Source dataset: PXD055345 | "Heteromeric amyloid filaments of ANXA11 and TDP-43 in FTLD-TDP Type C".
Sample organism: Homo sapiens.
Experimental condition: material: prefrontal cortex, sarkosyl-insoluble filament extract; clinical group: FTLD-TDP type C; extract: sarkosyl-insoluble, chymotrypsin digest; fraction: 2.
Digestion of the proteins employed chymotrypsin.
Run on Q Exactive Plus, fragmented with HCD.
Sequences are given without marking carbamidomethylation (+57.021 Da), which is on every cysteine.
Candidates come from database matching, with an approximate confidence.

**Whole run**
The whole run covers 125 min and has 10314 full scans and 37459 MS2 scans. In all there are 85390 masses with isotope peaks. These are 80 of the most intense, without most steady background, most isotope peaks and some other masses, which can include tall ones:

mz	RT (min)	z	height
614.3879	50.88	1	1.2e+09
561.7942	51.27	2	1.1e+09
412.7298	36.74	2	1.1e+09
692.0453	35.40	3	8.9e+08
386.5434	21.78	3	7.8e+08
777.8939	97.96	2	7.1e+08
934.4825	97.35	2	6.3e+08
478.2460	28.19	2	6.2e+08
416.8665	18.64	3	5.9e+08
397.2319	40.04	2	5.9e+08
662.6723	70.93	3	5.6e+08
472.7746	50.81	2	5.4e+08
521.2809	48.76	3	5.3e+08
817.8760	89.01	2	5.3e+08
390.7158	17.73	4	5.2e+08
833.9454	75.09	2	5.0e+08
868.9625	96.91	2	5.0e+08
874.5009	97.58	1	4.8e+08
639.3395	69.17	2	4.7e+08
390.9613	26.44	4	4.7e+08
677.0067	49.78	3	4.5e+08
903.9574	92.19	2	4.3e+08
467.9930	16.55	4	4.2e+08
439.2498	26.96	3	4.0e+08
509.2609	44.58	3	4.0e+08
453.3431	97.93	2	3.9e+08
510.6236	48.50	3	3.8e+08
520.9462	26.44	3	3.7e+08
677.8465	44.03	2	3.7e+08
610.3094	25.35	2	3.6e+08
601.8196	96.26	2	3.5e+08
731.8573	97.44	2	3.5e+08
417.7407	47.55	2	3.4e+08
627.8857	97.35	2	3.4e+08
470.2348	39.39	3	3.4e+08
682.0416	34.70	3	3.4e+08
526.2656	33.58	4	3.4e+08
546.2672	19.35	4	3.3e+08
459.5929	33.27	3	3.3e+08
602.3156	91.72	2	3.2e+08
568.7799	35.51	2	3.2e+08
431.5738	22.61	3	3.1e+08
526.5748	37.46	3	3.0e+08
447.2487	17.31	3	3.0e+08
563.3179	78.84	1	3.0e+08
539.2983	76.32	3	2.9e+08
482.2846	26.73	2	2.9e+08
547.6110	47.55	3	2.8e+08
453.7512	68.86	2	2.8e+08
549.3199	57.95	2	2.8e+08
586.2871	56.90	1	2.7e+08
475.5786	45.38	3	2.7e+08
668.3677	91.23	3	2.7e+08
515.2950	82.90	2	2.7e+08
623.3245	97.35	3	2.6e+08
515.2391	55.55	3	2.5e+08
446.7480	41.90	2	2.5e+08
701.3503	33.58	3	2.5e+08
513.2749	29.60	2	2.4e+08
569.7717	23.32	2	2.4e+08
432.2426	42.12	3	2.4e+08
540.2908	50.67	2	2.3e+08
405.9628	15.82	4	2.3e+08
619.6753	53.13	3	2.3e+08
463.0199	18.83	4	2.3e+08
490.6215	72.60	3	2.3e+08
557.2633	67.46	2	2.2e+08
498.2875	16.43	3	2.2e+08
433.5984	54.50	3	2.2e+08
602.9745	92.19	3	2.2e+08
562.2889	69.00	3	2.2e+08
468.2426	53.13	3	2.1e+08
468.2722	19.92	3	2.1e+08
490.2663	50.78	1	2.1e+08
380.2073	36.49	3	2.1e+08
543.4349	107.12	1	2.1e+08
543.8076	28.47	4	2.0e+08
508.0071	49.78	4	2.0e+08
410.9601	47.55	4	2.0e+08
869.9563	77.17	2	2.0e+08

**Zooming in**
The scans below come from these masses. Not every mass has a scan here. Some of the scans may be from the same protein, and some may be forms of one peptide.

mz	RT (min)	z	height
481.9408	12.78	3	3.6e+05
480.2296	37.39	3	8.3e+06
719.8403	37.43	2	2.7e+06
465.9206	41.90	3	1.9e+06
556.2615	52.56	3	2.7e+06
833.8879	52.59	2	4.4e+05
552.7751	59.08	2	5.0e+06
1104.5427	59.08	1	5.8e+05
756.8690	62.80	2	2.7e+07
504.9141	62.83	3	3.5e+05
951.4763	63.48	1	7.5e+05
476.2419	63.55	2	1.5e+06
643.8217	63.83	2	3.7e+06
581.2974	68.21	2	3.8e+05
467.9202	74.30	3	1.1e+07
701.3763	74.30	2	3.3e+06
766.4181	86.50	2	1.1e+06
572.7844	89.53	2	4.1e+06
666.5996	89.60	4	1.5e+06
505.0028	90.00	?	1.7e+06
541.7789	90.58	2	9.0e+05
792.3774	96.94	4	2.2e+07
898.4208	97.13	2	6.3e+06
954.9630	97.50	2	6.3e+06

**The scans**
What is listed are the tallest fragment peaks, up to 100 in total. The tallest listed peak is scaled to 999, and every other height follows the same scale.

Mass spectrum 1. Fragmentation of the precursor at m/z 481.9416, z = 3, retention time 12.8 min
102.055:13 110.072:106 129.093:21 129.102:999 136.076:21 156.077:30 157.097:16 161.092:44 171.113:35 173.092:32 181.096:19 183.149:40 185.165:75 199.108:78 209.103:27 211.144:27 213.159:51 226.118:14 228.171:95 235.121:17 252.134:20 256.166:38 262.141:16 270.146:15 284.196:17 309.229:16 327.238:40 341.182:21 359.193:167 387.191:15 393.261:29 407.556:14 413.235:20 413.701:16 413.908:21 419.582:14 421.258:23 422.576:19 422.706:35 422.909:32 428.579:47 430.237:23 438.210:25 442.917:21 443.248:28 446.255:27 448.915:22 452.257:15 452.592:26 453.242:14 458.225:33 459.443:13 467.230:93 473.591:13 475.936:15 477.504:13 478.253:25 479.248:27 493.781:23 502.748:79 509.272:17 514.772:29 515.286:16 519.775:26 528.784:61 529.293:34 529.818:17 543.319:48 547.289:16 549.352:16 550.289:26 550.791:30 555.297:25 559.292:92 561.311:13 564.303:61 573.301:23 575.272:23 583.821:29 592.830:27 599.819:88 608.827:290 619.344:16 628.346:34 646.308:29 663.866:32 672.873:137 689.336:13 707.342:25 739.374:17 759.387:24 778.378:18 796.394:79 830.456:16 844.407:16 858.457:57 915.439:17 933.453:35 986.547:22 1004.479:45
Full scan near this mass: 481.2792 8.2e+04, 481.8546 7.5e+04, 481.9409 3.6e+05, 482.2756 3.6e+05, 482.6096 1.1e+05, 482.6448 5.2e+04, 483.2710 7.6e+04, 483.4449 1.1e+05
Peaks accounted for: y_2 +AA (161.092), y_3 +T (262.141), y_4 +P (359.193), y_7 +KDH (739.374), y_8 +G (796.394), y_9 +H (933.453), y_9++ (467.230), y_10++ +A (502.748), y_11++ +I (559.292), y_12++ +V (608.827), y_13++ +K (672.873), y_13+++ (448.915), b_2 +VK (228.171), b_3 +V (327.238), b_10++ (543.319), y_4-H2O (341.182), y_8-H2O (778.378), y_9-H2O (915.439), y_9-H2O++ (458.225), y_11-H2O++ (550.289), y_12-H2O++ (599.819), y_13-H2O++ (663.866), b_2-NH3 (211.144), b_3-H2O (309.229), precursor-H2O+++ (475.936), internal-PTA-H2O (252.134), internal-PTA (270.146), internal-VIA (284.196), internal-VIAH (421.258), internal-HGKD (438.210), imm(H) (110.072), y_11-H2O++ isotope (550.791)
ID: VKVIAHGKDHPTAA [0.99]
Protein: Pyruvate carboxylase, mitochondrial (PC, P11498)

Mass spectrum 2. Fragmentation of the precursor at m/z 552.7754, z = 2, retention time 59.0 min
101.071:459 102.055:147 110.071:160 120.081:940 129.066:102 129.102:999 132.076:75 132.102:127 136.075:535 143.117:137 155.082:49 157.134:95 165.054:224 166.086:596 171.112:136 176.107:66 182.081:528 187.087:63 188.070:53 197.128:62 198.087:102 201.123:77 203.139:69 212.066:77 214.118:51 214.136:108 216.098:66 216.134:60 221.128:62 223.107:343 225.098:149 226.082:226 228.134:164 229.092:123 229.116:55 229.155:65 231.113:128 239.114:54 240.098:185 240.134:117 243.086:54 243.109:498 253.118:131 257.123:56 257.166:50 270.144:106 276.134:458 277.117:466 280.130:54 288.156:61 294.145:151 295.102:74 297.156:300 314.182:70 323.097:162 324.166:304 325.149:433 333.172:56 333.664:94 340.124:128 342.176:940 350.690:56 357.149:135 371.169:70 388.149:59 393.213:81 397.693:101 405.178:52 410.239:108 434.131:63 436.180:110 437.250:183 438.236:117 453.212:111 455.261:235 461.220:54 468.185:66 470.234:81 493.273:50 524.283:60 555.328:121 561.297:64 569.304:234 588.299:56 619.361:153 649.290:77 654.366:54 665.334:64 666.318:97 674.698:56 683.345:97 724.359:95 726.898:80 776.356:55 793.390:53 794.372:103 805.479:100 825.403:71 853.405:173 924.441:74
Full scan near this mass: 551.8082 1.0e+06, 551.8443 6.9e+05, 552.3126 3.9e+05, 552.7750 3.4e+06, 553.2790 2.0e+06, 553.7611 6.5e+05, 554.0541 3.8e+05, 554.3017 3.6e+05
Peaks accounted for: y_1 +F (166.086), y_2 +Q (294.145), b_2 +QN (243.109), b_3 +V (342.176), b_4 +L (455.261), b_5 +N (569.304), b_6 +N (683.345), y_2-H2O (276.134), y_2-NH3 (277.117), y_3-NH3 (405.178), b_2-H2O (225.098), b_2-NH3 (226.082), b_3-H2O (324.166), b_3-NH3 (325.149), b_4-H2O (437.250), b_4-NH3 (438.236), b_6-H2O (665.334), b_6-NH3 (666.318), b_7-H2O (793.390), b_7-NH3 (794.372), a_1 (101.071), a_3 (314.182), internal-NV (214.118), internal-LN (228.134), internal-NN (229.092), internal-QQ (257.123), internal-NNQ (357.149), internal-NQQ (371.169), internal-LNNQ (470.234), imm(F) (120.081)
ID: QNVLNNQQF [0.99]
Protein: Pyruvate carboxylase, mitochondrial (PC, P11498)

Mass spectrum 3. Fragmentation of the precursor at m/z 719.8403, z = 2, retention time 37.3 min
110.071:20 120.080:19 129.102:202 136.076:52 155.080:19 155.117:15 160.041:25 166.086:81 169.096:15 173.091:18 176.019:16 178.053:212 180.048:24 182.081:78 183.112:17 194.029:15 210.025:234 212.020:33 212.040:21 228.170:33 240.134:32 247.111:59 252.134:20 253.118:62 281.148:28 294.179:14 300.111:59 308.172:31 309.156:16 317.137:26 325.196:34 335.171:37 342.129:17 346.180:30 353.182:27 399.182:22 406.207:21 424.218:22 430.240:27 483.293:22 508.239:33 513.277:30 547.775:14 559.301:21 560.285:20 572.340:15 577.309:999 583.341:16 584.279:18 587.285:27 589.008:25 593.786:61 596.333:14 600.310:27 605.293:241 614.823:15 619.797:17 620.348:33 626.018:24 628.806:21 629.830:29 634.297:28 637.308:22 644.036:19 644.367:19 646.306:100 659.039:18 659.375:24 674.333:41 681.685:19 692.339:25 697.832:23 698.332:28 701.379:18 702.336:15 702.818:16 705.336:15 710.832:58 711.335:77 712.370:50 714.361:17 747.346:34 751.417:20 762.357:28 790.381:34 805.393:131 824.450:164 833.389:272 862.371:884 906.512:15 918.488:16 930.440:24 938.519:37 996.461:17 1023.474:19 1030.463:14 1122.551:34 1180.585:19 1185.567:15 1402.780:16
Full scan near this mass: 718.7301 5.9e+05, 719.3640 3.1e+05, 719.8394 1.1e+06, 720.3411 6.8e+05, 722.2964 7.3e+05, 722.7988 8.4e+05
Peaks accounted for: y_1 +F (166.086), y_2 +S (253.118), y_5 +PAR (577.309), y_6 +D (692.339), y_9 +TTE (1023.474), y_10 +V (1122.551), b_2 +CR (317.137), b_6 (747.346), b_7 +D (862.371), b_9 +PA (1030.463), b_10++ +R (593.786), y_5-H2O (559.301), y_5-NH3 (560.285), b_2-NH3 (300.111), b_3-NH3 (399.182), precursor-H2O++ (710.832), internal-PA (169.096), internal-PAR (325.196), internal-EDP (342.129), imm(F) (120.080), precursor-H2O++ isotope (711.335)
ID: CRVTTEDPARSF [0.99]
Protein: Pyruvate carboxylase, mitochondrial (PC, P11498)

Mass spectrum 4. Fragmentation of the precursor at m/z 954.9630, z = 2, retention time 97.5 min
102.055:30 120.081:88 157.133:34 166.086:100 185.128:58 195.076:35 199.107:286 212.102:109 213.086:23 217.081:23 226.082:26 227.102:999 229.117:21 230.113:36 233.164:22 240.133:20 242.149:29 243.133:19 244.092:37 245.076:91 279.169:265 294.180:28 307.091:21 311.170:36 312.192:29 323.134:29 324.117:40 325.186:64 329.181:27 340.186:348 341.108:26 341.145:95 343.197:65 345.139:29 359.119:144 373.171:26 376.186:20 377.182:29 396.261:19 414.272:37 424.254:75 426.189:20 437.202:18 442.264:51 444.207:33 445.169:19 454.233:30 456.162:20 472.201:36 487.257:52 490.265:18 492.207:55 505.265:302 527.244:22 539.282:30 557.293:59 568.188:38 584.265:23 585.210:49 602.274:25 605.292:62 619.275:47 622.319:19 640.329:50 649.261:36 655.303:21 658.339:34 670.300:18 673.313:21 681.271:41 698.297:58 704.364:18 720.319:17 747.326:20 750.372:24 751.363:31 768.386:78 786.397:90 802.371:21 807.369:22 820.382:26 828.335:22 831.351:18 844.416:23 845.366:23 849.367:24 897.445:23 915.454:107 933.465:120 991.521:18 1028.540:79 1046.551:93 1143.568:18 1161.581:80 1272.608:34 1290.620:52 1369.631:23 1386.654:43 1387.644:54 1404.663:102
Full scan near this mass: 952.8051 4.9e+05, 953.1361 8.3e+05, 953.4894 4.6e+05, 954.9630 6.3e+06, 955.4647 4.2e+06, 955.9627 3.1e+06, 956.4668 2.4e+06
Peaks accounted for: y_1 +F (166.086), y_2 +L (279.169), y_4 +PE (505.265), b_2 +LA (185.128), b_3 +G (242.149), b_4 +T (343.197), b_5 +V (442.264), b_6 +D (557.293), b_7 +T (658.339), b_8 +Q (786.397), b_9 +F (933.465), b_10 +I (1046.551), b_11 +D (1161.581), b_12 +E (1290.620), b_13 +N (1404.663), y_4-H2O (487.257), y_7-H2O (845.366), b_4-H2O (325.186), b_5-H2O (424.254), b_6-H2O (539.282), b_7-H2O (640.329), b_8-H2O (768.386), b_9-H2O (915.454), b_10-H2O (1028.540), b_11-H2O (1143.568), b_12-H2O (1272.608), b_13-H2O (1386.654), b_13-NH3 (1387.644), a_2 (157.133), a_5 (414.272), internal-AGT-H2O (212.102), internal-AGT (230.113), internal-ENP-H2O (323.134), internal-AGTV (329.181), internal-PEL (340.186), internal-DEN-H2O (341.108), internal-ENP (341.145), internal-DTQ (345.139), internal-DEN (359.119), internal-GTVD (373.171), internal-FID (376.186), internal-TQF (377.182), internal-VDTQ (444.207), internal-IDEN (472.201), internal-TQFI (490.265), internal-DTQF (492.207), imm(E) (102.055), imm(F) (120.081)
ID: LAGTVDTQFIDENPELF [0.99]
Protein: Pyruvate carboxylase, mitochondrial (PC, P11498)

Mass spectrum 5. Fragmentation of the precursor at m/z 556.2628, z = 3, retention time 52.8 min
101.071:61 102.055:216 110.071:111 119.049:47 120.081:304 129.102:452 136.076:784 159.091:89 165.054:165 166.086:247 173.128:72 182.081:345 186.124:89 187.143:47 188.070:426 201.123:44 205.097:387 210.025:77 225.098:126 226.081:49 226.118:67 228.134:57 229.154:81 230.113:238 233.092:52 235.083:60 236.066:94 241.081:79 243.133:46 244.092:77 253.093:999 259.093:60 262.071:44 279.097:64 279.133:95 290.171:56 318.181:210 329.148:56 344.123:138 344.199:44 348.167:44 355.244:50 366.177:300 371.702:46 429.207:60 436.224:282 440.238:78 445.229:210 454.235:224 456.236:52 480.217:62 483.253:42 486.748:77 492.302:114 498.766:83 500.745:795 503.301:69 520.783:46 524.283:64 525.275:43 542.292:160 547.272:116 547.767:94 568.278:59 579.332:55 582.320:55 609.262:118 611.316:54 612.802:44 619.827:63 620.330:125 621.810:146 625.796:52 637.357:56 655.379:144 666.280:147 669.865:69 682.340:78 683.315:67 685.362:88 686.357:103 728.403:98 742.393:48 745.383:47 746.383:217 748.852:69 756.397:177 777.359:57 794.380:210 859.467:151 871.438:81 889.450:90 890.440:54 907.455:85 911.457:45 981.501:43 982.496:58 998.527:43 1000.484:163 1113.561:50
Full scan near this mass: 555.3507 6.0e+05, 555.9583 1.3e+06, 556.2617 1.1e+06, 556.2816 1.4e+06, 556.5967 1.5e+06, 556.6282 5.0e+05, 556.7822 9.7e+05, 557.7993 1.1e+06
Peaks accounted for: y_1 +Y (182.081), b_3 +RVV (355.244), b_4 +H (492.302), b_5 +S (579.332), b_5++ (290.171), b_6 +Y (742.393), b_6++ (371.702), b_7 +E (871.438), b_7++ (436.224), b_8 +E (1000.484), b_8++ (500.745), b_9 +L (1113.561), b_10++ +E (621.810), y_2-NH3 (279.097), b_2-NH3++ (120.081), b_10-H2O++ (612.802), imm(E) (102.055), imm(H) (110.071), imm(Y) (136.076)
ID: RVVHSYEELEENY [0.99]
Protein: Pyruvate carboxylase, mitochondrial (PC, P11498)

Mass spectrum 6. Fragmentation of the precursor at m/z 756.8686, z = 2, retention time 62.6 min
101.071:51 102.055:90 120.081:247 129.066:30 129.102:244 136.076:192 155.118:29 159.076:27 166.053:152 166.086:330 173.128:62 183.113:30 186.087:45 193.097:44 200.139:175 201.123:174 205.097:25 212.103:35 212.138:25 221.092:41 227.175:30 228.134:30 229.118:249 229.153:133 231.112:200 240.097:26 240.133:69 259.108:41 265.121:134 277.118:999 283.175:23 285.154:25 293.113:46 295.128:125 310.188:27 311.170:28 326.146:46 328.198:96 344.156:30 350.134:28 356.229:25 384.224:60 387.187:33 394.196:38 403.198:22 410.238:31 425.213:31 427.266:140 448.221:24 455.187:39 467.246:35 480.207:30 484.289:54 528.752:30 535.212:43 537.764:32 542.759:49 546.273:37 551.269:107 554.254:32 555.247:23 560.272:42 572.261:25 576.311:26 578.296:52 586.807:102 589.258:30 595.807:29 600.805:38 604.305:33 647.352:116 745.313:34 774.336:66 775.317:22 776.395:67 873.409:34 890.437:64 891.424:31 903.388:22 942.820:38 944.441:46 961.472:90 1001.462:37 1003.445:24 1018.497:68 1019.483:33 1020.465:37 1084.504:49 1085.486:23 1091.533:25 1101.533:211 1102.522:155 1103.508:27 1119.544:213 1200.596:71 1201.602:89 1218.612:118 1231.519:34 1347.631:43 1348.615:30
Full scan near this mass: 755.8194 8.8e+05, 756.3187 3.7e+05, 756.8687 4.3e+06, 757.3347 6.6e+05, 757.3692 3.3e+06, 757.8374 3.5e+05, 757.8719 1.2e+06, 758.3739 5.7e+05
Peaks accounted for: y_1 +F (166.086), y_2 +E (295.128), y_3 +V (394.196), b_2 +AK (200.139), b_3 +Q (328.198), b_4 +V (427.266), b_5 +G (484.289), b_6 +Y (647.352), b_7 +E (776.395), b_8 +N (890.437), b_9 +A (961.472), b_10 +G (1018.497), b_11 +T (1119.544), b_11++ (560.272), b_12 +V (1218.612), y_2-H2O (277.118), b_2-NH3 (183.113), b_3-H2O (310.188), b_3-NH3 (311.170), b_4-NH3 (410.238), b_8-NH3 (873.409), b_9-NH3 (944.441), b_10-NH3 (1001.462), b_11-H2O (1101.533), b_11-NH3 (1102.522), b_11-H2O++ (551.269), b_12-H2O (1200.596), b_12-H2O++ (600.805), internal-AG (129.066), internal-GT (159.076), internal-TV-CO (173.128), internal-NA (186.087), internal-GY-CO (193.097), internal-TV (201.123), internal-GY (221.092), internal-QV (228.134), internal-VE (229.118), internal-YE-CO (265.121), internal-QVG (285.154), internal-YE (293.113), internal-NAGT (344.156), internal-GYE (350.134), internal-KQV (356.229), internal-GTVE (387.187), internal-QVGY (448.221), imm(Q) (101.071), imm(E) (102.055), imm(F) (120.081), imm(Y) (136.076), b_12-H2O isotope (1201.602)
ID: AKQVGYENAGTVEF [0.99]
Protein: Pyruvate carboxylase, mitochondrial (PC, P11498)

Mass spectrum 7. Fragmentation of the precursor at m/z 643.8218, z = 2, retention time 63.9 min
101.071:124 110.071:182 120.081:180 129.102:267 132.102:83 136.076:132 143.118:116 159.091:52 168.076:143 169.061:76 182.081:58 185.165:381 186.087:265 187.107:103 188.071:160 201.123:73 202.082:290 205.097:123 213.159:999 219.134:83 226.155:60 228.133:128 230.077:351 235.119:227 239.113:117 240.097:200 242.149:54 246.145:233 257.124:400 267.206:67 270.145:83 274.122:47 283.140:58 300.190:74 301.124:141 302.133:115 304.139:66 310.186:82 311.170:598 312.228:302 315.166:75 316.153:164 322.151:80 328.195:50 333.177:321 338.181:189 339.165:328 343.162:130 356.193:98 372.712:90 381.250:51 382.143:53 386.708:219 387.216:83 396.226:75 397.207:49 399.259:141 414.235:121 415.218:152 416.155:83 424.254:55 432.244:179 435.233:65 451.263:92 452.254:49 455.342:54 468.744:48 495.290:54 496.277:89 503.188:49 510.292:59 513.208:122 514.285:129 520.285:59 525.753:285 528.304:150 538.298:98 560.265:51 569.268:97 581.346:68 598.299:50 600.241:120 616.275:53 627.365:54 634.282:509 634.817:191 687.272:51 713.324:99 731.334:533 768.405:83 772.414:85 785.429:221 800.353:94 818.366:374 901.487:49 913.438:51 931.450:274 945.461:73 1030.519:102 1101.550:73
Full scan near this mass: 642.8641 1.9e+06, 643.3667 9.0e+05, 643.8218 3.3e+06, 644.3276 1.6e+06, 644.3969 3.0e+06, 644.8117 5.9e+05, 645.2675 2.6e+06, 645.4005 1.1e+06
Peaks accounted for: y_1 +L (132.102), y_2 +S (219.134), y_5 +HYD (634.282), y_6 +P (731.334), y_7 +S (818.366), y_8 +I (931.450), y_9 +V (1030.519), y_10 +A (1101.550), b_2 +QG (186.087), b_3 +A (257.124), b_4 +V (356.193), y_2-H2O (201.123), y_3-H2O (316.153), y_5-H2O (616.275), y_6-H2O (713.324), y_7-H2O (800.353), y_8-H2O (913.438), b_2-H2O (168.076), b_2-NH3 (169.061), b_3-H2O (239.113), b_3-NH3 (240.097), b_4-H2O (338.181), b_4-NH3 (339.165), b_5-H2O (451.263), b_5-NH3 (452.254), b_6-H2O (538.298), b_8-H2O (772.414), b_8-H2O++ (386.708), b_10-H2O++ (525.753), b_11-H2O++ (569.268), a_1 (101.071), a_4 (328.195), precursor-H2O++ (634.817), internal-GAV (228.133), internal-VIS (300.190), internal-SPH-H2O (304.139), internal-SPH (322.151), internal-HYD (416.155), internal-ISPH (435.233), internal-HYDS (503.188), internal-PHYD (513.208), internal-PHYDS (600.241), imm(H) (110.071), imm(Y) (136.076)
ID: QGAVISPHYDSL [0.99]
Protein: Pyruvate carboxylase, mitochondrial (PC, P11498)

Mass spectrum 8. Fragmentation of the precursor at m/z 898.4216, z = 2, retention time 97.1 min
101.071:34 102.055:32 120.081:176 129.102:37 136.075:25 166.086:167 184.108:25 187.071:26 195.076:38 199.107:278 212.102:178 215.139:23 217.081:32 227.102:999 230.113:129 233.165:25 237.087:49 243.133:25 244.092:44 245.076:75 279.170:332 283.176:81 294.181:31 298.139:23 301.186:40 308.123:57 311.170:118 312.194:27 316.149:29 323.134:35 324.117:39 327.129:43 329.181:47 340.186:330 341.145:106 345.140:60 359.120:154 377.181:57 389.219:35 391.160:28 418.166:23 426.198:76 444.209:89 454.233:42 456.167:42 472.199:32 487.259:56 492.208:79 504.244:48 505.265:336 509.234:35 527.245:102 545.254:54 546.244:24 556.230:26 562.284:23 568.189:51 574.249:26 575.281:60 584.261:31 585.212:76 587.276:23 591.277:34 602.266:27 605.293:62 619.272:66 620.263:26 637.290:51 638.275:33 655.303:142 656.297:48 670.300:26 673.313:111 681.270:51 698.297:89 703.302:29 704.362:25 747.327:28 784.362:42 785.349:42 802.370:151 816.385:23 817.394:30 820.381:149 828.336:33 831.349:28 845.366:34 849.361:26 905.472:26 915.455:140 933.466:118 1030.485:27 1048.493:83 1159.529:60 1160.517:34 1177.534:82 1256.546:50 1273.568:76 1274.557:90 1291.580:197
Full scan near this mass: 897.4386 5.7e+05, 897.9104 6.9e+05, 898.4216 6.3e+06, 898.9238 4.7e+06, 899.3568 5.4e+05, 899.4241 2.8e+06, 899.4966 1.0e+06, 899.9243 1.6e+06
Relative to scan 4, the neutral mass is about 113.08 Da lighter. Recurring here: that scan's y_1, y_2 and y_4. Shifted by that mass: scan 4's b_4 to 230.113 (b_3 here), b_5 to 329.181 (b_4 here), b_6 to 444.209 (b_5 here), b_7 to 545.254 (b_6 here), b_8 to 673.313 (b_7 here).
Peaks accounted for: y_1 +F (166.086), y_2 +L (279.170), y_4 +PE (505.265), b_3 +AGT (230.113), b_4 +V (329.181), b_5 +D (444.209), b_6 +T (545.254), b_7 +Q (673.313), b_8 +F (820.381), b_9 +I (933.466), b_10 +D (1048.493), b_11 +E (1177.534), b_12 +N (1291.580), y_4-H2O (487.259), y_7-H2O (845.366), b_3-H2O (212.102), b_4-H2O (311.170), b_5-H2O (426.198), b_6-H2O (527.245), b_7-H2O (655.303), b_8-H2O (802.370), b_9-H2O (915.455), b_10-H2O (1030.485), b_11-H2O (1159.529), b_11-NH3 (1160.517), b_12-H2O (1273.568), b_12-NH3 (1274.557), a_2 (101.071), a_4 (301.186), a_9 (905.472), internal-PE-CO (199.107), internal-EL-CO (215.139), internal-DT (217.081), internal-PE (227.102), internal-EL (243.133), internal-EN (244.092), internal-DE (245.076), internal-TVD-H2O (298.139), internal-TVD (316.149), internal-ENP-H2O (323.134), internal-DTQ-H2O (327.129), internal-PEL (340.186), internal-ENP (341.145), internal-DTQ (345.140), internal-DEN (359.120), internal-TQF (377.181), internal-QFI (389.219), internal-IDEN (472.199), internal-DTQF (492.208), internal-QFID (504.244), imm(E) (102.055), imm(F) (120.081)
ID: AGTVDTQFIDENPELF [0.99]
Protein: Pyruvate carboxylase, mitochondrial (PC, P11498)

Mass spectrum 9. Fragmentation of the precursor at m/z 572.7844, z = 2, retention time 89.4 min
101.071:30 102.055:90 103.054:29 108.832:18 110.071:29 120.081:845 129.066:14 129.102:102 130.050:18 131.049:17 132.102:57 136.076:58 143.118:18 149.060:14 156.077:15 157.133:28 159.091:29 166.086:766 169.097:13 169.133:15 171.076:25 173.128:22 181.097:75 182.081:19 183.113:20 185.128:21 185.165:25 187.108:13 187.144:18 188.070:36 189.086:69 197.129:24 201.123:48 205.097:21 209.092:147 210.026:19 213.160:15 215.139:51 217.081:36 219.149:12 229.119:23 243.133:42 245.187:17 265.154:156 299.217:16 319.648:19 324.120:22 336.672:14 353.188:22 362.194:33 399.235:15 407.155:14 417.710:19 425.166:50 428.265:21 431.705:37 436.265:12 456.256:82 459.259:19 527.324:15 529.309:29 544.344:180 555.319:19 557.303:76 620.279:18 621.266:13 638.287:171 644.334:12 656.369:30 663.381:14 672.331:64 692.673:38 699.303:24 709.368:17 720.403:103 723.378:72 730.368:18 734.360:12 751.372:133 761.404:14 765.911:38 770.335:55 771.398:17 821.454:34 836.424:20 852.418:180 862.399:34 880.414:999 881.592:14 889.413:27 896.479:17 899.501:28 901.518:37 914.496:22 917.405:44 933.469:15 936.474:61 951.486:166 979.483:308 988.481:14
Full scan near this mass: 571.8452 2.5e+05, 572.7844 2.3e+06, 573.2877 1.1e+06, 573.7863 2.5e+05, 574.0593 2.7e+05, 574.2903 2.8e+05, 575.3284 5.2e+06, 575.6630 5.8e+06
Peaks accounted for: y_1 +F (166.086), y_2 +V (265.154), y_5 +RIE (663.381), y_6 +G (720.403), y_7 +T (821.454), y_8 +D (936.474), b_2 +(pyro)-QP (209.092), b_3 +D (324.120), b_4 +T (425.166), b_6 +GR (638.287), b_6++ (319.648), b_7 +I (751.372), b_8 +E (880.414), b_9 +V (979.483), b_4-H2O (407.155), b_6-H2O (620.279), b_6-NH3 (621.266), b_8-H2O (862.399), b_8-H2O++ (431.705), a_2 (181.097), a_7 (723.378), a_8 (852.418), a_9 (951.486), internal-DT-CO (189.086), internal-EV-CO (201.123), internal-IE-CO (215.139), internal-DT (217.081), internal-EV (229.119), internal-IE (243.133), internal-RIE (399.235), internal-GRIE (456.256), imm(Q) (101.071), imm(E) (102.055), imm(F) (120.081)
ID: (pyro)-QPDTGRIEVF [0.99]
Protein: Pyruvate carboxylase, mitochondrial (PC, P11498)

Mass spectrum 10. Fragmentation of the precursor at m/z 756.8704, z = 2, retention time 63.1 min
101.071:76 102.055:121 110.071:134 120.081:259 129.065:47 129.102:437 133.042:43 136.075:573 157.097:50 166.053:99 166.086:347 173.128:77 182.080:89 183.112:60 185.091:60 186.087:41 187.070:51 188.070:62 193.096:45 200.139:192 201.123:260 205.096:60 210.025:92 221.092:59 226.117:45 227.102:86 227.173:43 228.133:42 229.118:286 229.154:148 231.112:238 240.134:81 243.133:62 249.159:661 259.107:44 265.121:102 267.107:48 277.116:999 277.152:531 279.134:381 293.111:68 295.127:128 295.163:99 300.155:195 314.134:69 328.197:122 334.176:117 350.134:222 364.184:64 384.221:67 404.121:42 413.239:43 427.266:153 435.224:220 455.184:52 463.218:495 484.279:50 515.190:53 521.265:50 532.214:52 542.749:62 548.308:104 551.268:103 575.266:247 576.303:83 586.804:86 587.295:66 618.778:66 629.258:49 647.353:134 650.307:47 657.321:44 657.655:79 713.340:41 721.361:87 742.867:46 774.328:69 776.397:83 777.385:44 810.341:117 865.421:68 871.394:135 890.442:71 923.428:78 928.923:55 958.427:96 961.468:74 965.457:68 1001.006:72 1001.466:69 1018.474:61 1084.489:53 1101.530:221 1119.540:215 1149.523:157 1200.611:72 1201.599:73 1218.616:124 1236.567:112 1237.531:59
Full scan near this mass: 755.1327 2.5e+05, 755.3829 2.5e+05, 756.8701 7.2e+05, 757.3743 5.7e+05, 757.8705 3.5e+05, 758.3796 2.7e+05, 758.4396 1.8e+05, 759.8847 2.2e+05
Same precursor as scan 6. Shared peaks include scan 6's b_6, b_7, b_8, b_9, b_11, b_12, y_1 and y_2.
Peaks accounted for: y_1 +F (166.086), y_2 +E (295.127), y_13++ (721.361), b_2 +AK (200.139), b_3 +Q (328.197), b_4 +V (427.266), b_5 +G (484.279), b_6 +Y (647.353), b_7 +E (776.397), b_8 +N (890.442), b_9 +A (961.468), b_11 +GT (1119.540), b_12 +V (1218.616), y_2-H2O (277.116), b_2-NH3 (183.112), b_10-NH3 (1001.466), b_11-H2O (1101.530), b_11-H2O++ (551.268), b_12-H2O (1200.611), b_12-NH3 (1201.599), internal-GYE (350.134), imm(Q) (101.071), imm(E) (102.055), imm(F) (120.081), imm(Y) (136.075)
ID: AKQVGYENAGTVEF [0.99]
Protein: Pyruvate carboxylase, mitochondrial (PC, P11498)

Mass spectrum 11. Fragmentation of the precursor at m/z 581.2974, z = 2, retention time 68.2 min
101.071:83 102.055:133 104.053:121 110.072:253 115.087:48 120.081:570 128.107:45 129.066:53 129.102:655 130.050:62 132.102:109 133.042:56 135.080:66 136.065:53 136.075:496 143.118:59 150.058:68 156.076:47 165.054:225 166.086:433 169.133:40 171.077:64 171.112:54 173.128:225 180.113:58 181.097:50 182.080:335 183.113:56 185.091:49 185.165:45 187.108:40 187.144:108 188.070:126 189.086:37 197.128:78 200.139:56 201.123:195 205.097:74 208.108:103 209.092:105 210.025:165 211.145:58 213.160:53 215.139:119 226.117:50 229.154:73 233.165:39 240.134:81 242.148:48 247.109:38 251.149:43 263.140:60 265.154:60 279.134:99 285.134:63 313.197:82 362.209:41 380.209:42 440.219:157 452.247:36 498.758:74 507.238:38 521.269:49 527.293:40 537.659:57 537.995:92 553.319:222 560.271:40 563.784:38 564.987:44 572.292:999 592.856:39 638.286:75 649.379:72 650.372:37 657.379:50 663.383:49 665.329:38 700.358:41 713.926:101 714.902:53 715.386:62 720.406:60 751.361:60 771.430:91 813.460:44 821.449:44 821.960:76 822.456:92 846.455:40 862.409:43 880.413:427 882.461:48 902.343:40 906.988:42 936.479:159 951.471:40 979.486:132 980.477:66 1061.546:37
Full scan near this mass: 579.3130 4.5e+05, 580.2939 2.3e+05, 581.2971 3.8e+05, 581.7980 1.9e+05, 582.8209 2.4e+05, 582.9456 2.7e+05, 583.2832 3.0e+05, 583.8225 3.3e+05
Compared with scan 9, this peptide measures about 17.03 Da heavier. Recurring here: that scan's y_1, y_2, y_5, y_6, y_7 and y_8. Shifted by that mass: scan 9's b_2 to 226.117.
Peaks accounted for: y_1 +F (166.086), y_2 +V (265.154), y_5 +RIE (663.383), y_6 +G (720.406), y_7 +T (821.449), y_8 +D (936.479), b_2 +QP (226.117), b_9++ (498.758), b_2-H2O (208.108), b_2-NH3 (209.092), b_6-NH3 (638.286), b_8-NH3 (880.413), b_8-H2O++ (440.219), b_9-NH3 (979.486), a_1 (101.071), precursor-H2O++ (572.292), imm(E) (102.055), imm(F) (120.081)
ID: QPDTGRIEVF [0.99]
Protein: Pyruvate carboxylase, mitochondrial (PC, P11498)

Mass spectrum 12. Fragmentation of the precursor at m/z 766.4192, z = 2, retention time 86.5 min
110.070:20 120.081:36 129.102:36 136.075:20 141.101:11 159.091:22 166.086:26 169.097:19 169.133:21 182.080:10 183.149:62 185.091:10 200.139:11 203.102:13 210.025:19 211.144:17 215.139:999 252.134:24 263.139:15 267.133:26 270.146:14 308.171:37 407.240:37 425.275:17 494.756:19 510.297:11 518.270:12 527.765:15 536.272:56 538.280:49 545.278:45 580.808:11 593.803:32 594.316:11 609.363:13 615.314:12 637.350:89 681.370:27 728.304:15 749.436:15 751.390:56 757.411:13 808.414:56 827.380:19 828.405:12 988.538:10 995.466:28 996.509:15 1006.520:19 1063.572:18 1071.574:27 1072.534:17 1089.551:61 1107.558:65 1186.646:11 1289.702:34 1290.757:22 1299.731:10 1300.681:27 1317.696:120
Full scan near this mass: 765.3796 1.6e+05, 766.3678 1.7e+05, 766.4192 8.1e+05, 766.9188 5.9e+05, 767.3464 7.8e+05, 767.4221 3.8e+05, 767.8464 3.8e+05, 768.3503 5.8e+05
Peaks accounted for: y_2 +PV (215.139), y_4 +PI (425.275), y_13++ (681.370), b_3 +LGH (308.171), b_4 +V (407.240), b_5 +M (538.280), b_6 +V (637.350), b_7 +N (751.390), b_8 +G (808.414), b_10 +PT (1006.520), b_11 +T (1107.558), b_13 +PI (1317.696), y_6-H2O (609.363), b_10-H2O++ (494.756), b_11-H2O (1089.551), b_11-H2O++ (545.278), b_12-H2O++ (593.803), b_13-NH3 (1300.681), a_13 (1289.702), precursor-H2O++ (757.411), internal-PI-CO (183.149), internal-TT-H2O (185.091), internal-TT (203.102), internal-PI (211.144), imm(H) (110.070)
ID: LGHVMVNGPTTPIPV [0.99]
Protein: Pyruvate carboxylase, mitochondrial (PC, P11498)

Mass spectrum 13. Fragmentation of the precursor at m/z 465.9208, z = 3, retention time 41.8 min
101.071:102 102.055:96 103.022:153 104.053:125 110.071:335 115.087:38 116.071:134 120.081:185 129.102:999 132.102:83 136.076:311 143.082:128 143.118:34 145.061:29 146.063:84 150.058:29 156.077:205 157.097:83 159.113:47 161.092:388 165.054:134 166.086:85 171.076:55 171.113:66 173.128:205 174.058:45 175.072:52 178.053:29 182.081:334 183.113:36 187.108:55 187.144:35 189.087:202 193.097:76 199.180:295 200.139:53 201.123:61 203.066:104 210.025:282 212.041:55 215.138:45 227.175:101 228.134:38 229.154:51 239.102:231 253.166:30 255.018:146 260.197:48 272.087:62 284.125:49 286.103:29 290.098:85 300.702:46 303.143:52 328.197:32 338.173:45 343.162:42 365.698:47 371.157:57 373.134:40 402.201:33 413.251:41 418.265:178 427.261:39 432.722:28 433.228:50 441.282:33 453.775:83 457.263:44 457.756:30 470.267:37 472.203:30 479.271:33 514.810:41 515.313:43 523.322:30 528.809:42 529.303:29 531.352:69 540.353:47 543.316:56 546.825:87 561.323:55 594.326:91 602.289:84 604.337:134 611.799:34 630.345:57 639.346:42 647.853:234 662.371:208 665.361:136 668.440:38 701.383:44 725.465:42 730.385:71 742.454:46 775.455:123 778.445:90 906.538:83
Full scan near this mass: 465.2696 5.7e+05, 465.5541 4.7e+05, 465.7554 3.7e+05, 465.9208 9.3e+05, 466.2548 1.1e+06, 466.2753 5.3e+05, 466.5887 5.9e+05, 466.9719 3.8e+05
Peaks accounted for: y_1 +Y (182.081), y_2 +G (239.102), y_3 +V (338.173), y_5 +KQ (594.326), y_6 +A (665.361), y_7 +L (778.445), y_8 +K (906.538), y_8++ (453.775), y_10++ +SV (546.825), y_11++ +D (604.337), y_12++ +S (647.853), b_2 +TS (189.087), y_12-NH3++ (639.346), b_2-H2O (171.076), b_3-H2O (286.103), b_4-H2O (373.134), b_5-H2O (472.203), a_2 (161.092), internal-SDS-H2O (272.087), internal-SDS (290.098), internal-AKQ (328.197), internal-KQVG (413.251), internal-LAKQ (441.282), imm(Q) (101.071), imm(Y) (136.076)
ID: TSDSVKLAKQVGY [0.99]
Protein: Pyruvate carboxylase, mitochondrial (PC, P11498)

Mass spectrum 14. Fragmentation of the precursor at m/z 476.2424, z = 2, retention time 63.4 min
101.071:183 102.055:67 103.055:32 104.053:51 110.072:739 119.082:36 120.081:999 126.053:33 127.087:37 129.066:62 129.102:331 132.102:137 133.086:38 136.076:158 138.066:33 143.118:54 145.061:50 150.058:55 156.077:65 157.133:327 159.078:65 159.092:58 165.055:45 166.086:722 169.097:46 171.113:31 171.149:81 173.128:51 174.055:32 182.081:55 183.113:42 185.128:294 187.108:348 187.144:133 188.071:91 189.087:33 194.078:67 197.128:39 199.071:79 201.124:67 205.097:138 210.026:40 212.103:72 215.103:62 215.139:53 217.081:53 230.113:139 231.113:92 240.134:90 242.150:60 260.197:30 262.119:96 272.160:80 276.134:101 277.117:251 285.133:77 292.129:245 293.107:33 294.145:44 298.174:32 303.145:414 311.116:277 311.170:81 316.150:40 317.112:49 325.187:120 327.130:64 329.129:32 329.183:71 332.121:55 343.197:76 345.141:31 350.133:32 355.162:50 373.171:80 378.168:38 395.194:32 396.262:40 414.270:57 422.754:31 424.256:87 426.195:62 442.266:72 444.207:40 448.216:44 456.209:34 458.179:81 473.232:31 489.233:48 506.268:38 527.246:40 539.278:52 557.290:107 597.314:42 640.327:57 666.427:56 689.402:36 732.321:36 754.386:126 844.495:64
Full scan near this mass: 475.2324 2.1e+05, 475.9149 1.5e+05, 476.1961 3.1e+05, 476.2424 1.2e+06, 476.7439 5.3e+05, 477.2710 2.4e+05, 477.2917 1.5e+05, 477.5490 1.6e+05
Compared with scan 4, the neutral mass is about 957.44 Da lighter. The peaks in common include scan 4's b_2, b_3, b_4, b_5, b_6 and y_1.
Peaks accounted for: y_1 +F (166.086), y_2 +Q (294.145), y_3 +T (395.194), b_2 +LA (185.128), b_3 +G (242.150), b_4 +T (343.197), b_5 +V (442.266), b_6 +D (557.290), y_2-H2O (276.134), y_2-NH3 (277.117), y_3-NH3 (378.168), b_4-H2O (325.187), b_5-H2O (424.256), b_6-H2O (539.278), b_7-H2O (640.327), a_2 (157.133), a_5 (414.270), internal-AGT-H2O (212.103), internal-AGT (230.113), internal-TVD (316.150), internal-DTQ-H2O (327.130), internal-AGTV (329.183), internal-DTQ (345.141), internal-GTVD (373.171), internal-VDTQ (444.207), imm(Q) (101.071), imm(F) (120.081)
ID: LAGTVDTQF [0.99]
Protein: Pyruvate carboxylase, mitochondrial (PC, P11498)

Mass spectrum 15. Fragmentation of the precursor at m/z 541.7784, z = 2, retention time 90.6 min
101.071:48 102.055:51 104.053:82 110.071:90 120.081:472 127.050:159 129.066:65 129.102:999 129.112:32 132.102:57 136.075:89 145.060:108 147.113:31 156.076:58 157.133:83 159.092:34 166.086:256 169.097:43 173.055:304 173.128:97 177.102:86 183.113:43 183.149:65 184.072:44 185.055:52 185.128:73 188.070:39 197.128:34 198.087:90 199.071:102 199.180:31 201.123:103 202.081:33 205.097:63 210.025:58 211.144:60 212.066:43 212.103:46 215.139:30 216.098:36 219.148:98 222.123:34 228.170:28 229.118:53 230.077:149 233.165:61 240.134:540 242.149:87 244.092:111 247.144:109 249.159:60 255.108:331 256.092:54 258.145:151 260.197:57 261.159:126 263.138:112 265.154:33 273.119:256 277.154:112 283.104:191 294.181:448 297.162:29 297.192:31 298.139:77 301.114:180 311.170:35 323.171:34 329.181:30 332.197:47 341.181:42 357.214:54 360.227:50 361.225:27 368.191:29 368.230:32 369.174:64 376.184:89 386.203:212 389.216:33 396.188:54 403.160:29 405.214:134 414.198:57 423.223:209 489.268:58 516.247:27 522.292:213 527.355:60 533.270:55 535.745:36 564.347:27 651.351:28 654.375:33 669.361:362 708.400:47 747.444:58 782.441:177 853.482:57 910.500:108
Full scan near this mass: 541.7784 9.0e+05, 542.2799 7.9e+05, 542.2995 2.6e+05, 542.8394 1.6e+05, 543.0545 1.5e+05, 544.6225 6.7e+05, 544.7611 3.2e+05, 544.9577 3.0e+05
Peaks accounted for: y_1 +F (166.086), y_2 +K (294.181), y_3 +E (423.223), y_4 +V (522.292), y_5 +F (669.361), y_6 +L (782.441), y_7 +A (853.482), y_8 +G (910.500), b_2 +GN(deam) (173.055), b_3 +G (230.077), b_4 +A (301.114), b_5 +L (414.198), y_2-NH3 (277.154), y_3-H2O (405.214), y_5-H2O (651.351), b_3-H2O (212.066), b_4-H2O (283.104), b_5-H2O (396.188), a_2 (145.060), a_3 (202.081), a_4 (273.119), a_5 (386.203), precursor-NH3++ (533.270), internal-GAL (242.149), internal-N(deam)GA (244.092), internal-ALF (332.197), internal-VEK (357.214), internal-LFV (360.227), internal-FVE (376.184), internal-GALF (389.216), internal-LFVE (489.268), imm(E) (102.055), imm(F) (120.081)
ID: GN(deam)GALFVEKF [0.98]
Protein: Pyruvate carboxylase, mitochondrial (PC, P11498)

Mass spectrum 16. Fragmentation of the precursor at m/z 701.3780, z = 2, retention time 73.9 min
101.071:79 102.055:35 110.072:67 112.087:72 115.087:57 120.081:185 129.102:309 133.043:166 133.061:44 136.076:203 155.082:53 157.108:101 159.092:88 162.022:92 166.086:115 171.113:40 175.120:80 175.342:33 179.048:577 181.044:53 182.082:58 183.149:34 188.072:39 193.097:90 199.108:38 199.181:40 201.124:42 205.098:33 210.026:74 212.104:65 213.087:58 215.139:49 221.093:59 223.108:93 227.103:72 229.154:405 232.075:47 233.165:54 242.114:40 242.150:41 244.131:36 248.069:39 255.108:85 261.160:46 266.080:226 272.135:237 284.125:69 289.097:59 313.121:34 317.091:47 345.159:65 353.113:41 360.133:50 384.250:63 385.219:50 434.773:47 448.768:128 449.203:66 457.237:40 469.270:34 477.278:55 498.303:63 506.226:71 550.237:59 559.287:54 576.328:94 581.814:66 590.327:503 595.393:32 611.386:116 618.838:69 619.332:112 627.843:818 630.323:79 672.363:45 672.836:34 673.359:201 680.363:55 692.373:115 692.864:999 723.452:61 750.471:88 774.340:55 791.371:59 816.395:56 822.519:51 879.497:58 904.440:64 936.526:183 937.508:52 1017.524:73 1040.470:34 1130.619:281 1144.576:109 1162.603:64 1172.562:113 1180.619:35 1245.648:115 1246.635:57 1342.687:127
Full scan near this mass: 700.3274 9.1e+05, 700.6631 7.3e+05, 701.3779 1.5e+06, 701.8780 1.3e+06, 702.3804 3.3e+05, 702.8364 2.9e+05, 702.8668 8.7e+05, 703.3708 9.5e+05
Peaks accounted for: y_1 +F (166.086), y_2 +G (223.108), y_4 +PE (449.203), y_5 +G (506.226), y_7 +RE (791.371), y_10 +ILL (1130.619), y_11 +D (1245.648), b_2 +RD (272.135), b_3 +I (385.219), b_4 +L (498.303), b_5 +L (611.386), b_6++ +R (384.250), b_7++ +E (448.768), b_8++ +G (477.278), b_10++ +PE (590.327), b_11++ +G (618.838), y_2-H2O (205.098), y_7-NH3 (774.340), b_2-NH3 (255.108), b_7-NH3 (879.497), b_8-NH3 (936.526), b_10-NH3++ (581.814), precursor-H2O++ (692.373), precursor-NH3++ (692.864), internal-EGP (284.125), imm(E) (102.055), imm(R-NH3) (112.087), imm(F) (120.081)
ID: RDILLREGPEGF [0.99]
Protein: Pyruvate carboxylase, mitochondrial (PC, P11498)

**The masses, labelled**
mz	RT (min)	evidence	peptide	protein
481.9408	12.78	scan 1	VKVIAHGKDHPTAA	PC
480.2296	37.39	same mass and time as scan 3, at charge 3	CRVTTEDPARSF	PC
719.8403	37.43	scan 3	CRVTTEDPARSF	PC
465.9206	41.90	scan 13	TSDSVKLAKQVGY	PC
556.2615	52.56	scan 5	RVVHSYEELEENY	PC
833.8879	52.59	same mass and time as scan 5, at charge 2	RVVHSYEELEENY	PC
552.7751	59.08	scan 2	QNVLNNQQF	PC
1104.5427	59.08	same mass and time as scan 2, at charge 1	QNVLNNQQF	PC
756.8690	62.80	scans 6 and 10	AKQVGYENAGTVEF	PC
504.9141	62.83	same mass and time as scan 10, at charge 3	AKQVGYENAGTVEF	PC
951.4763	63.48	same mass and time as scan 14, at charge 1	LAGTVDTQF	PC
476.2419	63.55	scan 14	LAGTVDTQF	PC
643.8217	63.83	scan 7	QGAVISPHYDSL	PC
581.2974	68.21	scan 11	QPDTGRIEVF	PC
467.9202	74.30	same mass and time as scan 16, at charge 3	RDILLREGPEGF	PC
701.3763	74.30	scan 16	RDILLREGPEGF	PC
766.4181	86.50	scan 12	LGHVMVNGPTTPIPV	PC
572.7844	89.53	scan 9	(pyro)-QPDTGRIEVF	PC
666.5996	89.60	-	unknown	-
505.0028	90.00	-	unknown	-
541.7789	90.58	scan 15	GN(deam)GALFVEKF	PC
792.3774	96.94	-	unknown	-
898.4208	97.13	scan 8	AGTVDTQFIDENPELF	PC
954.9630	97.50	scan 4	LAGTVDTQFIDENPELF	PC

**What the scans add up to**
- Scans 1, 2, 3, 4, 5, 6, 7, 8, 9, 10, 11, 12, 13, 14, 15 and 16: 14 peptides of Pyruvate carboxylase, mitochondrial (PC, P11498). These scans cover residues 205-217, 229-238, 292-312, 376-397, 414-425, 427-440, 463-488, 504-518 and 542-553 of its 1178 residues.